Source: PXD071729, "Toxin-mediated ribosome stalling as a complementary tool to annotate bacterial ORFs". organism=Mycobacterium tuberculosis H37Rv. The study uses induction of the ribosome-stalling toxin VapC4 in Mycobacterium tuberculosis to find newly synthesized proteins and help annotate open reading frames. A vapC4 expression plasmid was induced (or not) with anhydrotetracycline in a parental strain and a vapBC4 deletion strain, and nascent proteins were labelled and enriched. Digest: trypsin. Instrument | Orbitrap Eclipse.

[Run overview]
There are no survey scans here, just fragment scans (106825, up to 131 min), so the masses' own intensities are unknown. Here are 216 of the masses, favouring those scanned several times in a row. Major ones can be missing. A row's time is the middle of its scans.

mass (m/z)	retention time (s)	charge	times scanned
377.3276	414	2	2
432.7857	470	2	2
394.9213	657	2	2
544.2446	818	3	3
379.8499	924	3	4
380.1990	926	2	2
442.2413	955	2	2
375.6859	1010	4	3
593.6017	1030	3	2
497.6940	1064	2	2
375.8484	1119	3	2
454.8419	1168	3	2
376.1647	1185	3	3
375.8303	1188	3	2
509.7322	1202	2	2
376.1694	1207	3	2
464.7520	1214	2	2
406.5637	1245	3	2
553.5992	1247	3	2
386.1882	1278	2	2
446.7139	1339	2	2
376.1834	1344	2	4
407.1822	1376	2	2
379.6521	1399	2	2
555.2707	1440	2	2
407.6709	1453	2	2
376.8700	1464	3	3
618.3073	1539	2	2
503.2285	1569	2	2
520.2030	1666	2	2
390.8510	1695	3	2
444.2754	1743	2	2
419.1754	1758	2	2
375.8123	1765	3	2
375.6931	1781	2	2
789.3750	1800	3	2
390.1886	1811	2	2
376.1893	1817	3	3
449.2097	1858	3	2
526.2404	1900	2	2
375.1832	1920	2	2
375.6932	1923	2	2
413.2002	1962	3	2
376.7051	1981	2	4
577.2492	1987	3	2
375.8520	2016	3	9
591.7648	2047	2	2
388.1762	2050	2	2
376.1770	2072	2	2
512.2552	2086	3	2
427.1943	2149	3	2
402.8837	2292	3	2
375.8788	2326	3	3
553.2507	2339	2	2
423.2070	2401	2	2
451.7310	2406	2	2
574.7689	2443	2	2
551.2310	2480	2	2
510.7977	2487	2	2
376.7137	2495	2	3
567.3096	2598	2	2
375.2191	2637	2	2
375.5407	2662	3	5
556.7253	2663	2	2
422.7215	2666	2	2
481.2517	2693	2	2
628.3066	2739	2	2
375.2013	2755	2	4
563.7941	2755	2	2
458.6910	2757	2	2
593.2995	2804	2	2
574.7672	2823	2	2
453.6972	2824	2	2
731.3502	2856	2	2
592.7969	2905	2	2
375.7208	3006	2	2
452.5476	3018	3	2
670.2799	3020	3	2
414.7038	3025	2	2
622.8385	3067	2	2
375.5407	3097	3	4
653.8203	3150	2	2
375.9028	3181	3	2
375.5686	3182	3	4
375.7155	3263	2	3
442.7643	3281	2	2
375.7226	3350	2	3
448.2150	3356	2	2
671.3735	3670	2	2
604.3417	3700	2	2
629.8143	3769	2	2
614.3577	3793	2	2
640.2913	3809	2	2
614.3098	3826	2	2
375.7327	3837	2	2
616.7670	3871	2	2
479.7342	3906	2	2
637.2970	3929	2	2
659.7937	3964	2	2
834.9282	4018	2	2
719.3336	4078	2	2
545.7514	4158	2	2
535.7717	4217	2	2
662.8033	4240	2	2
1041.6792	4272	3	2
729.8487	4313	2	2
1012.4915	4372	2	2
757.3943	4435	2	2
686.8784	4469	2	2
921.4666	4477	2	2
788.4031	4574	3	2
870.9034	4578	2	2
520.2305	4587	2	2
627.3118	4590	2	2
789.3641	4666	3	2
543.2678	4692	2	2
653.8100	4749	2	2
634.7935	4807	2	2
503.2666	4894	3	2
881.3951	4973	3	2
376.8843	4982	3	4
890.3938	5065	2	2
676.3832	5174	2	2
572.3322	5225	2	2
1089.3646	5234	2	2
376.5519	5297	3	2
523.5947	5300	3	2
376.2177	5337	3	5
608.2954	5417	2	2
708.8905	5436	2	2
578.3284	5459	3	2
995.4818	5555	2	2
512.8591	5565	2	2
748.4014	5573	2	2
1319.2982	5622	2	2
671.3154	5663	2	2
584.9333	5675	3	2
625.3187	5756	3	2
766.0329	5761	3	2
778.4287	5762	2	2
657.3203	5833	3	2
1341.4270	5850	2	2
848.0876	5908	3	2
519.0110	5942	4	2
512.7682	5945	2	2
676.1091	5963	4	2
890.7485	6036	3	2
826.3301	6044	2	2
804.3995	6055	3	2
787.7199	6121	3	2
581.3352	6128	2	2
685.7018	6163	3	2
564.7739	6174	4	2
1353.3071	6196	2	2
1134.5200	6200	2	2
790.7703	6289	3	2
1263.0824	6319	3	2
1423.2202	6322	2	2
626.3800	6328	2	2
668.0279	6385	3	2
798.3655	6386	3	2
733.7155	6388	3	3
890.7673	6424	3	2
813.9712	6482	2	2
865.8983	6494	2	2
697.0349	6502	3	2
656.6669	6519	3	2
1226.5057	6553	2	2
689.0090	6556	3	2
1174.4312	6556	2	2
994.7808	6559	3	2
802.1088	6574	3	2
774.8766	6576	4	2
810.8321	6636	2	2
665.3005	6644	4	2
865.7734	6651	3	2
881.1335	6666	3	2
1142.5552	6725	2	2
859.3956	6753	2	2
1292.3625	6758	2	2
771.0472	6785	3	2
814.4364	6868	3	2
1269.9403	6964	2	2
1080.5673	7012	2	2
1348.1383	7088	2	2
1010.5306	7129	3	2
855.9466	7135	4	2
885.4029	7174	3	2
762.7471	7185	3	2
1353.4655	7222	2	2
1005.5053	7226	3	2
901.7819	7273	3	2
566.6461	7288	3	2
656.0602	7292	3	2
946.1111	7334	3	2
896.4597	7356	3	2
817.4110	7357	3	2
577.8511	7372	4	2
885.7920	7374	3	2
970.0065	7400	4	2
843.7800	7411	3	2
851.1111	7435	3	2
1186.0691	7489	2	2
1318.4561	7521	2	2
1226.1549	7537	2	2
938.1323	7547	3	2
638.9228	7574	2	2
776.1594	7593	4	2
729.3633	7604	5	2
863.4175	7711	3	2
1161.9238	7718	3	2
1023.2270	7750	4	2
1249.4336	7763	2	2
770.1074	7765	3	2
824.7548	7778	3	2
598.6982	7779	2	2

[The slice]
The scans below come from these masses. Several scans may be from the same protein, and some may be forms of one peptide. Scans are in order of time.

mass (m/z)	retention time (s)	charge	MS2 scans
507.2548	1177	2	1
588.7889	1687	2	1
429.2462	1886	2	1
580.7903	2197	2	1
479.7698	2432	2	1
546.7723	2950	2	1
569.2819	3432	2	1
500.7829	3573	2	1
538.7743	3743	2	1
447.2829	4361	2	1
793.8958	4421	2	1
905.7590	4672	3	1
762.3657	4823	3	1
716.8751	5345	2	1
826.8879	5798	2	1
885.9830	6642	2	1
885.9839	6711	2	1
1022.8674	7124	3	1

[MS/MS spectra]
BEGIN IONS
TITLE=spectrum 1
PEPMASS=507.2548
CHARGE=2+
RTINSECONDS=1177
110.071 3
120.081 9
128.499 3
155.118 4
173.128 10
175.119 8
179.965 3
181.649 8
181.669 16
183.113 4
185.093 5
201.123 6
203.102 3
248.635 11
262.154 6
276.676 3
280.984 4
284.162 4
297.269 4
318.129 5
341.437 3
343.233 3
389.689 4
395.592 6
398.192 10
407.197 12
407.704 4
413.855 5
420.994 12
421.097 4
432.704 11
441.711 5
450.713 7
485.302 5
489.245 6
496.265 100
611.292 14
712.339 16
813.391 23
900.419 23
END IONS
Ions assigned:
y1	175.119
y2	262.154
y4	496.265
y4 2+	248.635
y5	611.292
y6	712.339
y7	813.391
y7 2+	407.197
y8	900.419
y8 2+	450.713
b2	201.123
y7-H2O 2+	398.192
y8-H2O 2+	441.711
b2-H2O	183.113
b3-H2O	284.162
a2	173.128
int TT-H2O	185.093
int TT	203.102
int TTD	318.129
imm H	110.071
Peptide: LSTTDPHSR
ID confidence: 0.99

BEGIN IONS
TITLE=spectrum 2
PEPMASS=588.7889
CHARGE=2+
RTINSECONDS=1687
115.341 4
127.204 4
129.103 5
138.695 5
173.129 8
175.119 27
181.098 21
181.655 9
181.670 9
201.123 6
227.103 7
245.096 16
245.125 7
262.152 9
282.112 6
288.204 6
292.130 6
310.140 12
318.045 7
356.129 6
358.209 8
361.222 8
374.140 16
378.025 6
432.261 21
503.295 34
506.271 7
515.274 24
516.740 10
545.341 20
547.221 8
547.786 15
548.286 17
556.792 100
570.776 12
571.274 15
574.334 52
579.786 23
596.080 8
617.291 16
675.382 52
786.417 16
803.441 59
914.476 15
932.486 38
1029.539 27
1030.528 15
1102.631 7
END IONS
Ions assigned:
y1	175.119
y2	262.152
y3	361.222
y4	432.261
y5	503.295
y6	574.334
y7	675.382
y8	803.441
y9	932.486
y10	1029.539
y10 2+	515.274
b2	245.096
b3	374.140
y2-NH3	245.125
y8-NH3	786.417
y9-H2O	914.476
y10-H2O 2+	506.271
b2-CH4SO	181.098
b3-CH4SO	310.140
b3-H2O	356.129
p-CH4SO 2+	556.792
p-H2O 2+	579.786
int PE	227.103
Peptide: M[+15.9949]PEQTAAAVSR
ID confidence: 0.99

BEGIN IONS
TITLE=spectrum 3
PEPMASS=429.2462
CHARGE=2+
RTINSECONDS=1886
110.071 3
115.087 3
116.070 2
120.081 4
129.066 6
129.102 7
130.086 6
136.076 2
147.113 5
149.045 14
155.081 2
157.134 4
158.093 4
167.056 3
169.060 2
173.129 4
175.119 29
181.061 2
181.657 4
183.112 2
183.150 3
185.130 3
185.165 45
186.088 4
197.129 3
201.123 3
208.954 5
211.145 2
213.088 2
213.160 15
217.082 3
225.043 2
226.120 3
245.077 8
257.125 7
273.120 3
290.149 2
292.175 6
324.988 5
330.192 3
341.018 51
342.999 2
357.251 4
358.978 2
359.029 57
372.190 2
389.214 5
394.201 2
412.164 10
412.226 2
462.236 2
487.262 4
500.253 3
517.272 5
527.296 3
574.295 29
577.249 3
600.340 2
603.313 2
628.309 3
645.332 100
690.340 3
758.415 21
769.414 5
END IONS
Ions assigned:
y1	175.119
y2	290.149
y3	389.214
y4	517.272
y5	574.295
y6	645.332
y7	758.415
b2	213.160
y1-NH3	158.093
y2-NH3	273.120
y3-NH3	372.190
y6-NH3	628.309
a2	185.165
int AG	129.066
int LA-CO	157.134
int LA	185.130
int GQ	186.088
int AGQ	257.125
Peptide: VLAGQVDR
ID confidence: 0.99

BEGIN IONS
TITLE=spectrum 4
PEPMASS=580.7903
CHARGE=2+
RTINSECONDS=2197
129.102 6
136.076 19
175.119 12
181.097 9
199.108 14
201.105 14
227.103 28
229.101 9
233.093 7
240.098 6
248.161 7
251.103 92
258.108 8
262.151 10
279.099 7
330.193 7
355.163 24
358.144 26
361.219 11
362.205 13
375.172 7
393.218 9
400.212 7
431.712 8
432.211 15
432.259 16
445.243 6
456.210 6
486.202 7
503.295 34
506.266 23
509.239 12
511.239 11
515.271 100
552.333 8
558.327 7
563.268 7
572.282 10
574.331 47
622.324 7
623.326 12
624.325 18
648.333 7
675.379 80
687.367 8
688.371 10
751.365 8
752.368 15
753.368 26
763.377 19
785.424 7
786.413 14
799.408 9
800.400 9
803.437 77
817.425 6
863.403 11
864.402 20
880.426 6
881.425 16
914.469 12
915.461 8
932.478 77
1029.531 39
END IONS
Relative to scan 2, the neutral mass is about 16.00 Da lighter. Recurring here: scan 2's y4, y5, y6, y7, y8, y9, y10 and y10 2+. Shifted by that mass: scan 2's b2 to 229.101, b3 to 358.144.
Ions assigned:
y1	175.119
y2	262.151
y3	361.219
y4	432.259
y5	503.295
y6	574.331
y7	675.379
y8	803.437
y9	932.478
y10	1029.531
y10 2+	515.271
b2	229.101
b3	358.144
b4	486.202
y8-H2O	785.424
y8-NH3	786.413
y8-H2O 2+	393.218
y9-H2O	914.469
y9-NH3	915.461
y10-H2O 2+	506.266
b9-H2O	881.425
a2	201.105
p-NH3 2+	572.282
int PE-CO	199.108
int PE	227.103
int EQ-H2O	240.098
int EQ	258.108
int PEQ	355.163
int PEQT	456.210
Peptide: MPEQTAAAVSR
ID confidence: 0.99
Likely also present: DYQELM[+15.9949]NTK (2+), giving y2 248.161, b2 279.099, y3 362.205, y4 509.239, y5 622.324, y6 751.365

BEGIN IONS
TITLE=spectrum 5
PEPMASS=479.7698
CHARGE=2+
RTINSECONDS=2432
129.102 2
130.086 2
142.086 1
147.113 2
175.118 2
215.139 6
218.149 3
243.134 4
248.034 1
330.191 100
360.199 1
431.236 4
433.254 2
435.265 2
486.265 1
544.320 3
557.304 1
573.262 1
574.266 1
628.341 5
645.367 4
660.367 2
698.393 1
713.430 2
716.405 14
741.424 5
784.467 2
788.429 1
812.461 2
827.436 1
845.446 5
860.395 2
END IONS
Ions assigned:
y1	175.118
y3	360.199
y4	431.236
y5	544.320
y6	645.367
y7	716.405
y8	845.446
b2	243.134
y6-NH3	628.341
y7-H2O	698.393
y8-H2O	827.436
a2	215.139
Peptide: IEATIANAR
ID confidence: 0.99
Likely also present: TRLDAALAK (2+), giving y1 147.113, y2 218.149, b4 486.265, b5 557.304, b7 741.424, b8 812.461

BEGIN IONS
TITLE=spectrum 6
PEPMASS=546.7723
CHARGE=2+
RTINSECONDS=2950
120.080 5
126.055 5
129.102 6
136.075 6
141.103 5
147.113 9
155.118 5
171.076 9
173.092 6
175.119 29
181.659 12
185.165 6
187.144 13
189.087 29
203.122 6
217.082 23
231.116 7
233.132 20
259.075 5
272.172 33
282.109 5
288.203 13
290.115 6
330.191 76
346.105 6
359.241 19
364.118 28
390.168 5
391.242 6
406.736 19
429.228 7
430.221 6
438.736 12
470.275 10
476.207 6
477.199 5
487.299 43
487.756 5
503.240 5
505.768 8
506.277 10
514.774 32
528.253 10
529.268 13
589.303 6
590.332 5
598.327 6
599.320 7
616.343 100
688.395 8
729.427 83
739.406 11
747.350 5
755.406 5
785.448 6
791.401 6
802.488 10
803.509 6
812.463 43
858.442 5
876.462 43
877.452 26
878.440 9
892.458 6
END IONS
Ions assigned:
y1	175.119
y2	288.203
y3	359.241
y4	487.299
y5	616.343
y6	729.427
y7	876.462
y7 2+	438.736
b2	217.082
b3	364.118
b4	477.199
y4-NH3	470.275
y5-H2O	598.327
y5-NH3	599.320
y7-CH4SO	812.463
y7-CH4SO 2+	406.736
y7-NH3 2+	430.221
b3-H2O	346.105
a2	189.087
p-CH4SO 2+	514.774
int EM[+15.9949]I	390.168
Peptide: SEM[+15.9949]IEQALR
ID confidence: 0.99

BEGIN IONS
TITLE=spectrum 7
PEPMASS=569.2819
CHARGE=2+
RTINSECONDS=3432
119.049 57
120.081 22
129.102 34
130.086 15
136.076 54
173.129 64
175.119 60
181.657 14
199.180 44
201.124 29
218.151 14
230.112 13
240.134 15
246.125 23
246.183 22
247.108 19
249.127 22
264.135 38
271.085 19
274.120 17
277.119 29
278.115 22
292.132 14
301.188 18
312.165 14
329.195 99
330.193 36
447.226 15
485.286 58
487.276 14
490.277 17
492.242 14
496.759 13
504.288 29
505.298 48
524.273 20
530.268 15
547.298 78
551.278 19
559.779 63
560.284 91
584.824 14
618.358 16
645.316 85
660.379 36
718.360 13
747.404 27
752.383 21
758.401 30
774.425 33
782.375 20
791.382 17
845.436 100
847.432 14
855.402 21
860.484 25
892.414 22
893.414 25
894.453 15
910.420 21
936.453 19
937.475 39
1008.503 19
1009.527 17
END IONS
Ions assigned:
y1	175.119
y3	329.195
y5	485.286
y6	645.316
y7	758.401
y8	845.436
y9	1008.503
b2	292.132
b4	492.242
y3-NH3	312.165
b2-H2O	274.120
a2	264.135
p-H2O 2+	559.779
imm Y	136.076
p-H2O 2+ isotope	560.284
Peptide: QYSLC[+57.0215]GVPGR at M+1
ID confidence: 0.99

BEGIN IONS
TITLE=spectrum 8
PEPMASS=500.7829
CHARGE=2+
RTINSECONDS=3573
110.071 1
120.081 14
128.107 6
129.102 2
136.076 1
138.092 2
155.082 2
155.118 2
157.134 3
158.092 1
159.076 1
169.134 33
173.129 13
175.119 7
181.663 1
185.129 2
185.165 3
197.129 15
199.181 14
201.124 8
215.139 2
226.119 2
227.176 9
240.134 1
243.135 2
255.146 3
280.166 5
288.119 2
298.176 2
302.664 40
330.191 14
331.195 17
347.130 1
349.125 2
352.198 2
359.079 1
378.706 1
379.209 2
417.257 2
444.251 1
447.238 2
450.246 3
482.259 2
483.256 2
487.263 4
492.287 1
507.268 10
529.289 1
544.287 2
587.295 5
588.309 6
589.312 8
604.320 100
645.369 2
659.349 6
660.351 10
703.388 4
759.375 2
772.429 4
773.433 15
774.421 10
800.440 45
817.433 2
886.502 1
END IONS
Ions assigned:
y1	175.119
y3	379.209
y4	450.246
y5	507.268
y6	604.320
y6 2+	302.664
y7	703.388
y7 2+	352.198
y8	800.440
b2	201.124
b3	298.176
y1-NH3	158.092
y6-NH3	587.295
b3-H2O	280.166
a2	173.129
int PG	155.082
int PV-CO	169.134
int PV	197.129
int PGA	226.119
imm F	120.081
Peptide: VTPVPGAFGR
ID confidence: 0.99
Likely also present: LLLATGSAPR (2+), giving b2 227.176, y5 487.263, y6 588.309, y7 659.349, y8 772.429

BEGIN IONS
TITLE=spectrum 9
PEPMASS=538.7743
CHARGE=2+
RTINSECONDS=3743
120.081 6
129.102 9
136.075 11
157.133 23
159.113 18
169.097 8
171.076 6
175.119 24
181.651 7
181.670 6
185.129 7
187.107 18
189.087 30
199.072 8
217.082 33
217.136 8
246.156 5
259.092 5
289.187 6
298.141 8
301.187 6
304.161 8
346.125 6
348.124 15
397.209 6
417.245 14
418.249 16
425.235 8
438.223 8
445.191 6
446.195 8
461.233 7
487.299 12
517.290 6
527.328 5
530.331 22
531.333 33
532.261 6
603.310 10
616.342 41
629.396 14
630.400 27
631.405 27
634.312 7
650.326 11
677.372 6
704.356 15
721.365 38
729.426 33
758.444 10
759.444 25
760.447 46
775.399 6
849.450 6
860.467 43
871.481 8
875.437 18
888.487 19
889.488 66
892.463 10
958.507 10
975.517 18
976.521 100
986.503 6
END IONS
Relative to scan 6, this peptide measures about 16.00 Da lighter. Recurring here: scan 6's b2, y1, y4, y5 and y6. Moved by the same mass: scan 6's b3 to 348.124, y7 to 860.467.
Ions assigned:
y1	175.119
y4	487.299
y5	616.342
y6	729.426
y7	860.467
b2	217.082
b3	348.124
b2-H2O	199.072
a2	189.087
Peptide: SEMIEQALR
ID confidence: 0.99
Likely also present: VSEEVLLER (2+), giving b2 187.107, y2 304.161, y3 417.245, b4 445.191, y4 530.331, y5 629.396, y6 758.444

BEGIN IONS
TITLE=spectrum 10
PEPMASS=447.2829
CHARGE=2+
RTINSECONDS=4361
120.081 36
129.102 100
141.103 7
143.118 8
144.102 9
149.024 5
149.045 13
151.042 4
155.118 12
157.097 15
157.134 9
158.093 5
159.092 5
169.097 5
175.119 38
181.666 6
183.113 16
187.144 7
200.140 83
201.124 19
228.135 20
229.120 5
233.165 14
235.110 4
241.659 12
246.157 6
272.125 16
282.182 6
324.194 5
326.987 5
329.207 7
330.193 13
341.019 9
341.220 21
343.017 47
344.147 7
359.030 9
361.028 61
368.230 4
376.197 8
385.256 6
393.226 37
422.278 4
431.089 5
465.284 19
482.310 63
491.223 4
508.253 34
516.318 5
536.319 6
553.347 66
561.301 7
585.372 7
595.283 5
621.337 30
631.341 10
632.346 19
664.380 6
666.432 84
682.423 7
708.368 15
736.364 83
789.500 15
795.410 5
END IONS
Ions assigned:
y1	175.119
y3	385.256
y4	482.310
y4 2+	241.659
y5	553.347
y6	666.432
b2	228.135
b3	341.220
y1-NH3	158.093
y3-NH3	368.230
y4-NH3	465.284
y5-NH3	536.319
b3-NH3	324.194
a2	200.140
int LAP	282.182
Peptide: NLLAPPLR
ID confidence: 0.99
Likely also present: GVDLDFAR (2+), giving b2 157.097, y2 246.157, b3 272.125, y3 393.226, y4 508.253, y5 621.337, y6 736.364

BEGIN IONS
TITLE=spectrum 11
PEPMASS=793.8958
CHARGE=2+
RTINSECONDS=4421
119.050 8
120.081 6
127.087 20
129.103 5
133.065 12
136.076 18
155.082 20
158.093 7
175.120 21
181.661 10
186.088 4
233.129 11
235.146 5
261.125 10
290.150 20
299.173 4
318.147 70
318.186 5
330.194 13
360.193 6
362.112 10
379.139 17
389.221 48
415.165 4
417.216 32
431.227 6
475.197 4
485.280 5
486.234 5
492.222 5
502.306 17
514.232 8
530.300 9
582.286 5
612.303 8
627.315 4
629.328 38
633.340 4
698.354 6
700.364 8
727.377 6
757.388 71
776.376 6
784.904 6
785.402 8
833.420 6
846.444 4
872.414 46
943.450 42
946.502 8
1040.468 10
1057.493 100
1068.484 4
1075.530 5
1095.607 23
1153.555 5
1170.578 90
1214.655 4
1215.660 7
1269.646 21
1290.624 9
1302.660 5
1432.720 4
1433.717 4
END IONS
Ions assigned:
y1	175.120
y2	290.150
y5	629.328
y6	700.364
y7	757.388
y8	872.414
y9	943.450
y10	1057.493
y11	1170.578
y12	1269.646
y13	1432.720
b2	155.082
b3	318.147
b4	417.216
b5	530.300
y1-NH3	158.093
y5-NH3	612.303
y10-NH3	1040.468
y11-NH3	1153.555
b6-NH3	627.315
b7-NH3	698.354
a2	127.087
a4	389.221
a5	502.306
p-H2O 2+	784.904
int NA	186.088
int PY-CO	233.129
int PY	261.125
int INA	299.173
int PYV	360.193
imm Y	136.076
p-H2O 2+ isotope	785.402
y13 isotope	1433.717
Peptide: GPYVINADGAPLEDR
ID confidence: 0.99

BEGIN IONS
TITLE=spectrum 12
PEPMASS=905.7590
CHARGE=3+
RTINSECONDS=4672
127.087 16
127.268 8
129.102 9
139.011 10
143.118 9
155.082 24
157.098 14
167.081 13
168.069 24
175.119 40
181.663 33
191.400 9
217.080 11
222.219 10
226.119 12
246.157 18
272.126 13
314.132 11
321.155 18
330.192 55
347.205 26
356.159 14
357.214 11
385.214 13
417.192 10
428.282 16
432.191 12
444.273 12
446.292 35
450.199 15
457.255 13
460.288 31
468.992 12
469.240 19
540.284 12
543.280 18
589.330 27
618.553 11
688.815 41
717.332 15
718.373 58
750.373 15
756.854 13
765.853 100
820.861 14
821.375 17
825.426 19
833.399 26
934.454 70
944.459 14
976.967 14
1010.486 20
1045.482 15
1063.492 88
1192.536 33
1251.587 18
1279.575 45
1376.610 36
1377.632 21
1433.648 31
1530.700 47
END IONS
Ions assigned:
y1	175.119
y2	246.157
y3	347.205
y4	460.288
y5	589.330
y6	718.373
y7	833.399
y8	934.454
y9	1063.492
y10	1192.536
y11	1279.575
y12	1376.610
y12 2+	688.815
y13	1433.648
y13 2+	717.332
y14	1530.700
y14 2+	765.853
y9-H2O	1045.482
y14-H2O 2+	756.854
y15-H2O 2+	820.861
y15-NH3 2+	821.375
int PG-CO	127.087
int GV-CO	129.102
int PG	155.082
int GV	157.098
int QP	226.119
int DGV	272.126
Peptide: ADIDGVTGSAGLQPGPSEETDEELTAR
ID confidence: 0.99

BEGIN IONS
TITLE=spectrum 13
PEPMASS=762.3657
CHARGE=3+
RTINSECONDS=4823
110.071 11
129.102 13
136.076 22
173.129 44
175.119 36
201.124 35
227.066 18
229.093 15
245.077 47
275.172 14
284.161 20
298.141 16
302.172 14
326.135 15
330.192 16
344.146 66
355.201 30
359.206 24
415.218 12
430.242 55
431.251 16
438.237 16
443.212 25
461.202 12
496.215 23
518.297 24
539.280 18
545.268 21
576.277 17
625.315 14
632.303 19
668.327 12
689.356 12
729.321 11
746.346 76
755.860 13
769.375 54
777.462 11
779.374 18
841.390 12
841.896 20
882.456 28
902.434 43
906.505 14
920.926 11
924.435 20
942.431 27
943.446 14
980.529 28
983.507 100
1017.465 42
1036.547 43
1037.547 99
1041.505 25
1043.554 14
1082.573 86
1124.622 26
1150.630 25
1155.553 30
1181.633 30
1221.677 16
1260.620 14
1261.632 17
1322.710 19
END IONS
Ions assigned:
y1	175.119
y3	359.206
y4	430.242
y5	545.268
y6	632.303
y7	746.346
y9	902.434
y10	1017.465
b5	496.215
b8	779.374
b9	942.431
b10	1041.505
b11	1155.553
y7-NH3	729.321
y9-NH3 2+	443.212
b9-H2O	924.435
int PVS	284.161
imm H	110.071
imm Y	136.076
Peptide: TDAAHPVSYVNLDGVNSDAPSR
ID confidence: 0.99
Likely also present: EDVVVTITETGYAK (2+), giving b2 245.077, b3 344.146, y4 438.237, y6 668.327, y7 769.375, y8 882.456, y9 983.507, y10 1082.573

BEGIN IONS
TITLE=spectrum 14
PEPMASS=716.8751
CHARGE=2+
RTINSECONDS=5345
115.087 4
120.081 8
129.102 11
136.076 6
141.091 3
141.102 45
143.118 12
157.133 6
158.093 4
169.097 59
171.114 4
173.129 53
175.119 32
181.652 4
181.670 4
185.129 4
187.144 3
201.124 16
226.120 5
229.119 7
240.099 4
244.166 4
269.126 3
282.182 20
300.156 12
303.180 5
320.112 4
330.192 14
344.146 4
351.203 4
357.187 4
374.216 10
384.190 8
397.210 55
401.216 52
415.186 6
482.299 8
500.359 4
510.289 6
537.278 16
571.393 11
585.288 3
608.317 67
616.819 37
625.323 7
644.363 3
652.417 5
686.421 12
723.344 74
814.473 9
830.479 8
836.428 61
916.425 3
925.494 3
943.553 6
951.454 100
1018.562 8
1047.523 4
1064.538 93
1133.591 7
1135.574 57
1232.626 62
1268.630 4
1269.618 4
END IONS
Ions assigned:
y1	175.119
y2	303.180
y3	374.216
y4	537.278
y5	608.317
y6	723.344
y7	836.428
y8	951.454
y9	1064.538
y10	1135.574
y11	1232.626
y11 2+	616.819
b2	201.124
b5	482.299
y1-NH3	158.093
y3-NH3	357.187
b4-H2O	351.203
a2	173.129
int PA-CO	141.102
int AL-CO	157.133
int PA	169.097
int AL	185.129
int LD	229.119
int PAL	282.182
int ALD	300.156
int DID	344.146
int PALD	397.210
int DIDA	415.186
int PALDID	625.323
imm Y	136.076
Peptide: TVPALDIDAYAQR
ID confidence: 0.99

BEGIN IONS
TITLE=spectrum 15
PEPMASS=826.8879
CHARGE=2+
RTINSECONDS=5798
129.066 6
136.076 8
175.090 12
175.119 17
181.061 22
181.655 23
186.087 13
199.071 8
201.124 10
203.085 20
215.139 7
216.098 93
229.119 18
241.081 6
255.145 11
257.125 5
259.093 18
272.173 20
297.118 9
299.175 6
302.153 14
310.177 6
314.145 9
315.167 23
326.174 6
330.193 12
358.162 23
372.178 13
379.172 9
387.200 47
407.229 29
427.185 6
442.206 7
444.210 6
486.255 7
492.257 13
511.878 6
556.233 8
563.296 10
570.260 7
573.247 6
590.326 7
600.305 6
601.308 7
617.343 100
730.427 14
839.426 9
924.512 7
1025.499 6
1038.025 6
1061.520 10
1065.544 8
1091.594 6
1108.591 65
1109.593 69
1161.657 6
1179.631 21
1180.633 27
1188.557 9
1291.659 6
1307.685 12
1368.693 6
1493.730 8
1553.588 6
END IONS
Ions assigned:
y2	310.177
y3	407.229
y7	839.426
y9	1025.499
y10	1188.557
b2	203.085
b3	302.153
a2	175.090
imm Y	136.076
Peptide: MAVYYADVEGFPYK
ID confidence: 0.90
Likely also present: SQVEEIIGQGQQAPSGHIPFTPR (3+), giving y1 175.119, b2 216.098, y2 272.173, b3 315.167, b4 444.210, y5 617.343, y6 730.427, y10 1108.591, y11 1179.631, y12 1307.685

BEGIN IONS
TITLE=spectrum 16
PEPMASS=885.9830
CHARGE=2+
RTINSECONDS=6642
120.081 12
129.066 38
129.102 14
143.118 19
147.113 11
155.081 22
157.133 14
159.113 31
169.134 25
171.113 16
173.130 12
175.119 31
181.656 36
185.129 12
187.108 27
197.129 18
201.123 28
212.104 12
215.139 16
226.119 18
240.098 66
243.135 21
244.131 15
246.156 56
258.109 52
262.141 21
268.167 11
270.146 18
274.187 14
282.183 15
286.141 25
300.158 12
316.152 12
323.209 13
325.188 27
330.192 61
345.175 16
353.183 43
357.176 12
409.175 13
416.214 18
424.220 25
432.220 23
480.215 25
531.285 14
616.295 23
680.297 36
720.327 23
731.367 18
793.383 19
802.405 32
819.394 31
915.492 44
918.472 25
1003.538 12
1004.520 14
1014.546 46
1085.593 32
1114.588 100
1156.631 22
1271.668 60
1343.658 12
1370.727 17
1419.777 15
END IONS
Ions assigned:
y1	175.119
y2	246.156
y4	432.220
y7	731.367
y8	802.405
y9	915.492
y11	1085.593
y12	1156.631
y13	1271.668
y14	1370.727
b2	201.123
b3-H2O	282.183
a2	173.130
int DAA	258.109
int VDA	286.141
int AID	300.158
int TVD	316.152
int VDAA	357.176
Peptide: ISVTVDAAVLAAIDADAR
ID confidence: 0.99

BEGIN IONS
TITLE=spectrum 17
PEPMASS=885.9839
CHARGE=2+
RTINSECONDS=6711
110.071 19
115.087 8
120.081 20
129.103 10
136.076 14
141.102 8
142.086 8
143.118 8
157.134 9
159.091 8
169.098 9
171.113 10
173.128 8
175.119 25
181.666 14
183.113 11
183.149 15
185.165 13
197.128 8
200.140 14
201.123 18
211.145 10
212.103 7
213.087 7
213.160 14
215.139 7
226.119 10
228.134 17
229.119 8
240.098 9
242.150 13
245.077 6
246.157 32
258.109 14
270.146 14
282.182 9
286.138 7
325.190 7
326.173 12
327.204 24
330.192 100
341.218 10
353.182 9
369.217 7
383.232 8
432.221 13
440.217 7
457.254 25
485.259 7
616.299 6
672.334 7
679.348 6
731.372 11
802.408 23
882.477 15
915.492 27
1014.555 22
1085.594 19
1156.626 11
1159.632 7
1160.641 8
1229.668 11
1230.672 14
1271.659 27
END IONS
The same precursor as scan 16. The peaks in common include scan 16's y2, y4, y7, y8, y9, y11, y12 and y13.
Ions assigned:
y1	175.119
y2	246.157
y4	432.221
y7	731.372
y8	802.408
y9	915.492
y10	1014.555
y11	1085.594
y12	1156.626
y13	1271.659
b2	201.123
b2-H2O	183.113
b3-H2O	282.182
b4-H2O	383.232
a2	173.128
int AAV	242.150
int DAA	258.109
int VDA	286.138
Peptide: ISVTVDAAVLAAIDADAR
ID confidence: 0.99

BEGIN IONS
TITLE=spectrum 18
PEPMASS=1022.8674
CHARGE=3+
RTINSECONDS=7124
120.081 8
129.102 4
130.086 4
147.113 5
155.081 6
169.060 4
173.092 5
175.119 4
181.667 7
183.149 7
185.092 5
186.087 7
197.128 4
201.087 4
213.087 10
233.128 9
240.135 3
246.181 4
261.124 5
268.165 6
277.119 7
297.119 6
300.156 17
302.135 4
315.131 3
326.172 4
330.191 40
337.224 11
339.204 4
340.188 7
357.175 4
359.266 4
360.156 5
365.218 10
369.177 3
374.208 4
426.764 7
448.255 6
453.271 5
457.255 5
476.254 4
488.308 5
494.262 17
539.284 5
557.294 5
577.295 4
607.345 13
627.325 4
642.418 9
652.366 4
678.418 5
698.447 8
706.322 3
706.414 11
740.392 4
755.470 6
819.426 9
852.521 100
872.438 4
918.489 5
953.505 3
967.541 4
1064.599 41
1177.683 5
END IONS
Ions assigned:
y1	147.113
y2	246.181
y3	359.266
y4	488.308
y6	698.447
y7	755.470
y8	852.521
y8 2+	426.764
y9	967.541
y10	1064.599
y11	1177.683
b3	300.156
b6	557.294
b9	872.438
y1-H2O	129.102
y1-NH3	130.086
b2-H2O	169.060
b6-H2O	539.284
b7-H2O	652.366
int PG	155.081
int TA	173.092
int PD-CO	185.092
int GQ	186.087
int AE	201.087
int PD	213.087
int GPI	268.165
int FE	277.119
int EGQ-H2O	297.119
int SDV	302.135
int EGQ	315.131
int LPD	326.172
int QLP	339.204
int PIE	340.188
int PGPI	365.218
int PIEL	453.271
int PGPIE	494.262
int PDPGPI	577.295
int PGPIEL	607.345
imm F	120.081
Peptide: ADILGSLSDVGVFETAEGQLPDPGPIELVK
ID confidence: 0.90

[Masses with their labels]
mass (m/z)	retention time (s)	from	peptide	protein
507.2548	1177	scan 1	LSTTDPHSR	lpqB
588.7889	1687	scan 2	M[+15.9949]PEQTAAAVSR	lpqB
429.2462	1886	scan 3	VLAGQVDR	Probable oxidoreductase (O86347)
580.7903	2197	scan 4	MPEQTAAAVSR	lpqB
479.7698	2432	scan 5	IEATIANAR	tagA
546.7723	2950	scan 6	SEM[+15.9949]IEQALR	Rv0298
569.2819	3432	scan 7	QYSLC[+57.0215]GVPGR at M+1	Probable oxidoreductase (O86347)
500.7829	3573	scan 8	VTPVPGAFGR	lpqB
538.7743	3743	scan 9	SEMIEQALR	Rv0298
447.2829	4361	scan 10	NLLAPPLR	lpqB
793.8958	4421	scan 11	GPYVINADGAPLEDR	lpqB
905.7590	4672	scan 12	ADIDGVTGSAGLQPGPSEETDEELTAR	sigH
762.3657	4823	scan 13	TDAAHPVSYVNLDGVNSDAPSR	lpqB
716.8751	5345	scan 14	TVPALDIDAYAQR	Rv0298
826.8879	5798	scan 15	MAVYYADVEGFPYK	sigH
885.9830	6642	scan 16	ISVTVDAAVLAAIDADAR	Rv0298
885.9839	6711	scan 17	ISVTVDAAVLAAIDADAR	Rv0298
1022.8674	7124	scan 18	ADILGSLSDVGVFETAEGQLPDPGPIELVK	lpqB

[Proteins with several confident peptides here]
- Scans 1, 2, 4, 8, 10, 11, 13 and 18: 7 peptides of Lipoprotein LpqB (lpqB, P9WK37). These scans cover residues 114-143, 220-227, 256-264, 282-296, 337-357 and 512-533 of its 587 residues.
- Scans 3 and 7: 2 peptides of Probable oxidoreductase (Rv2776c, O86347). These scans cover residues 52-61 and 275-282 of its 309 residues.
- Scans 6, 9, 14, 16 and 17: 3 peptides of Antitoxin Rv0298 (Rv0298, P9WJ09). These scans cover residues 6-23, 30-38 and 53-65 of its 75 residues.
- Scans 12 and 15: 2 peptides of ECF RNA polymerase sigma factor SigH (sigH, P9WGH9). These scans cover residues 2-28 and 154-167 of its 216 residues.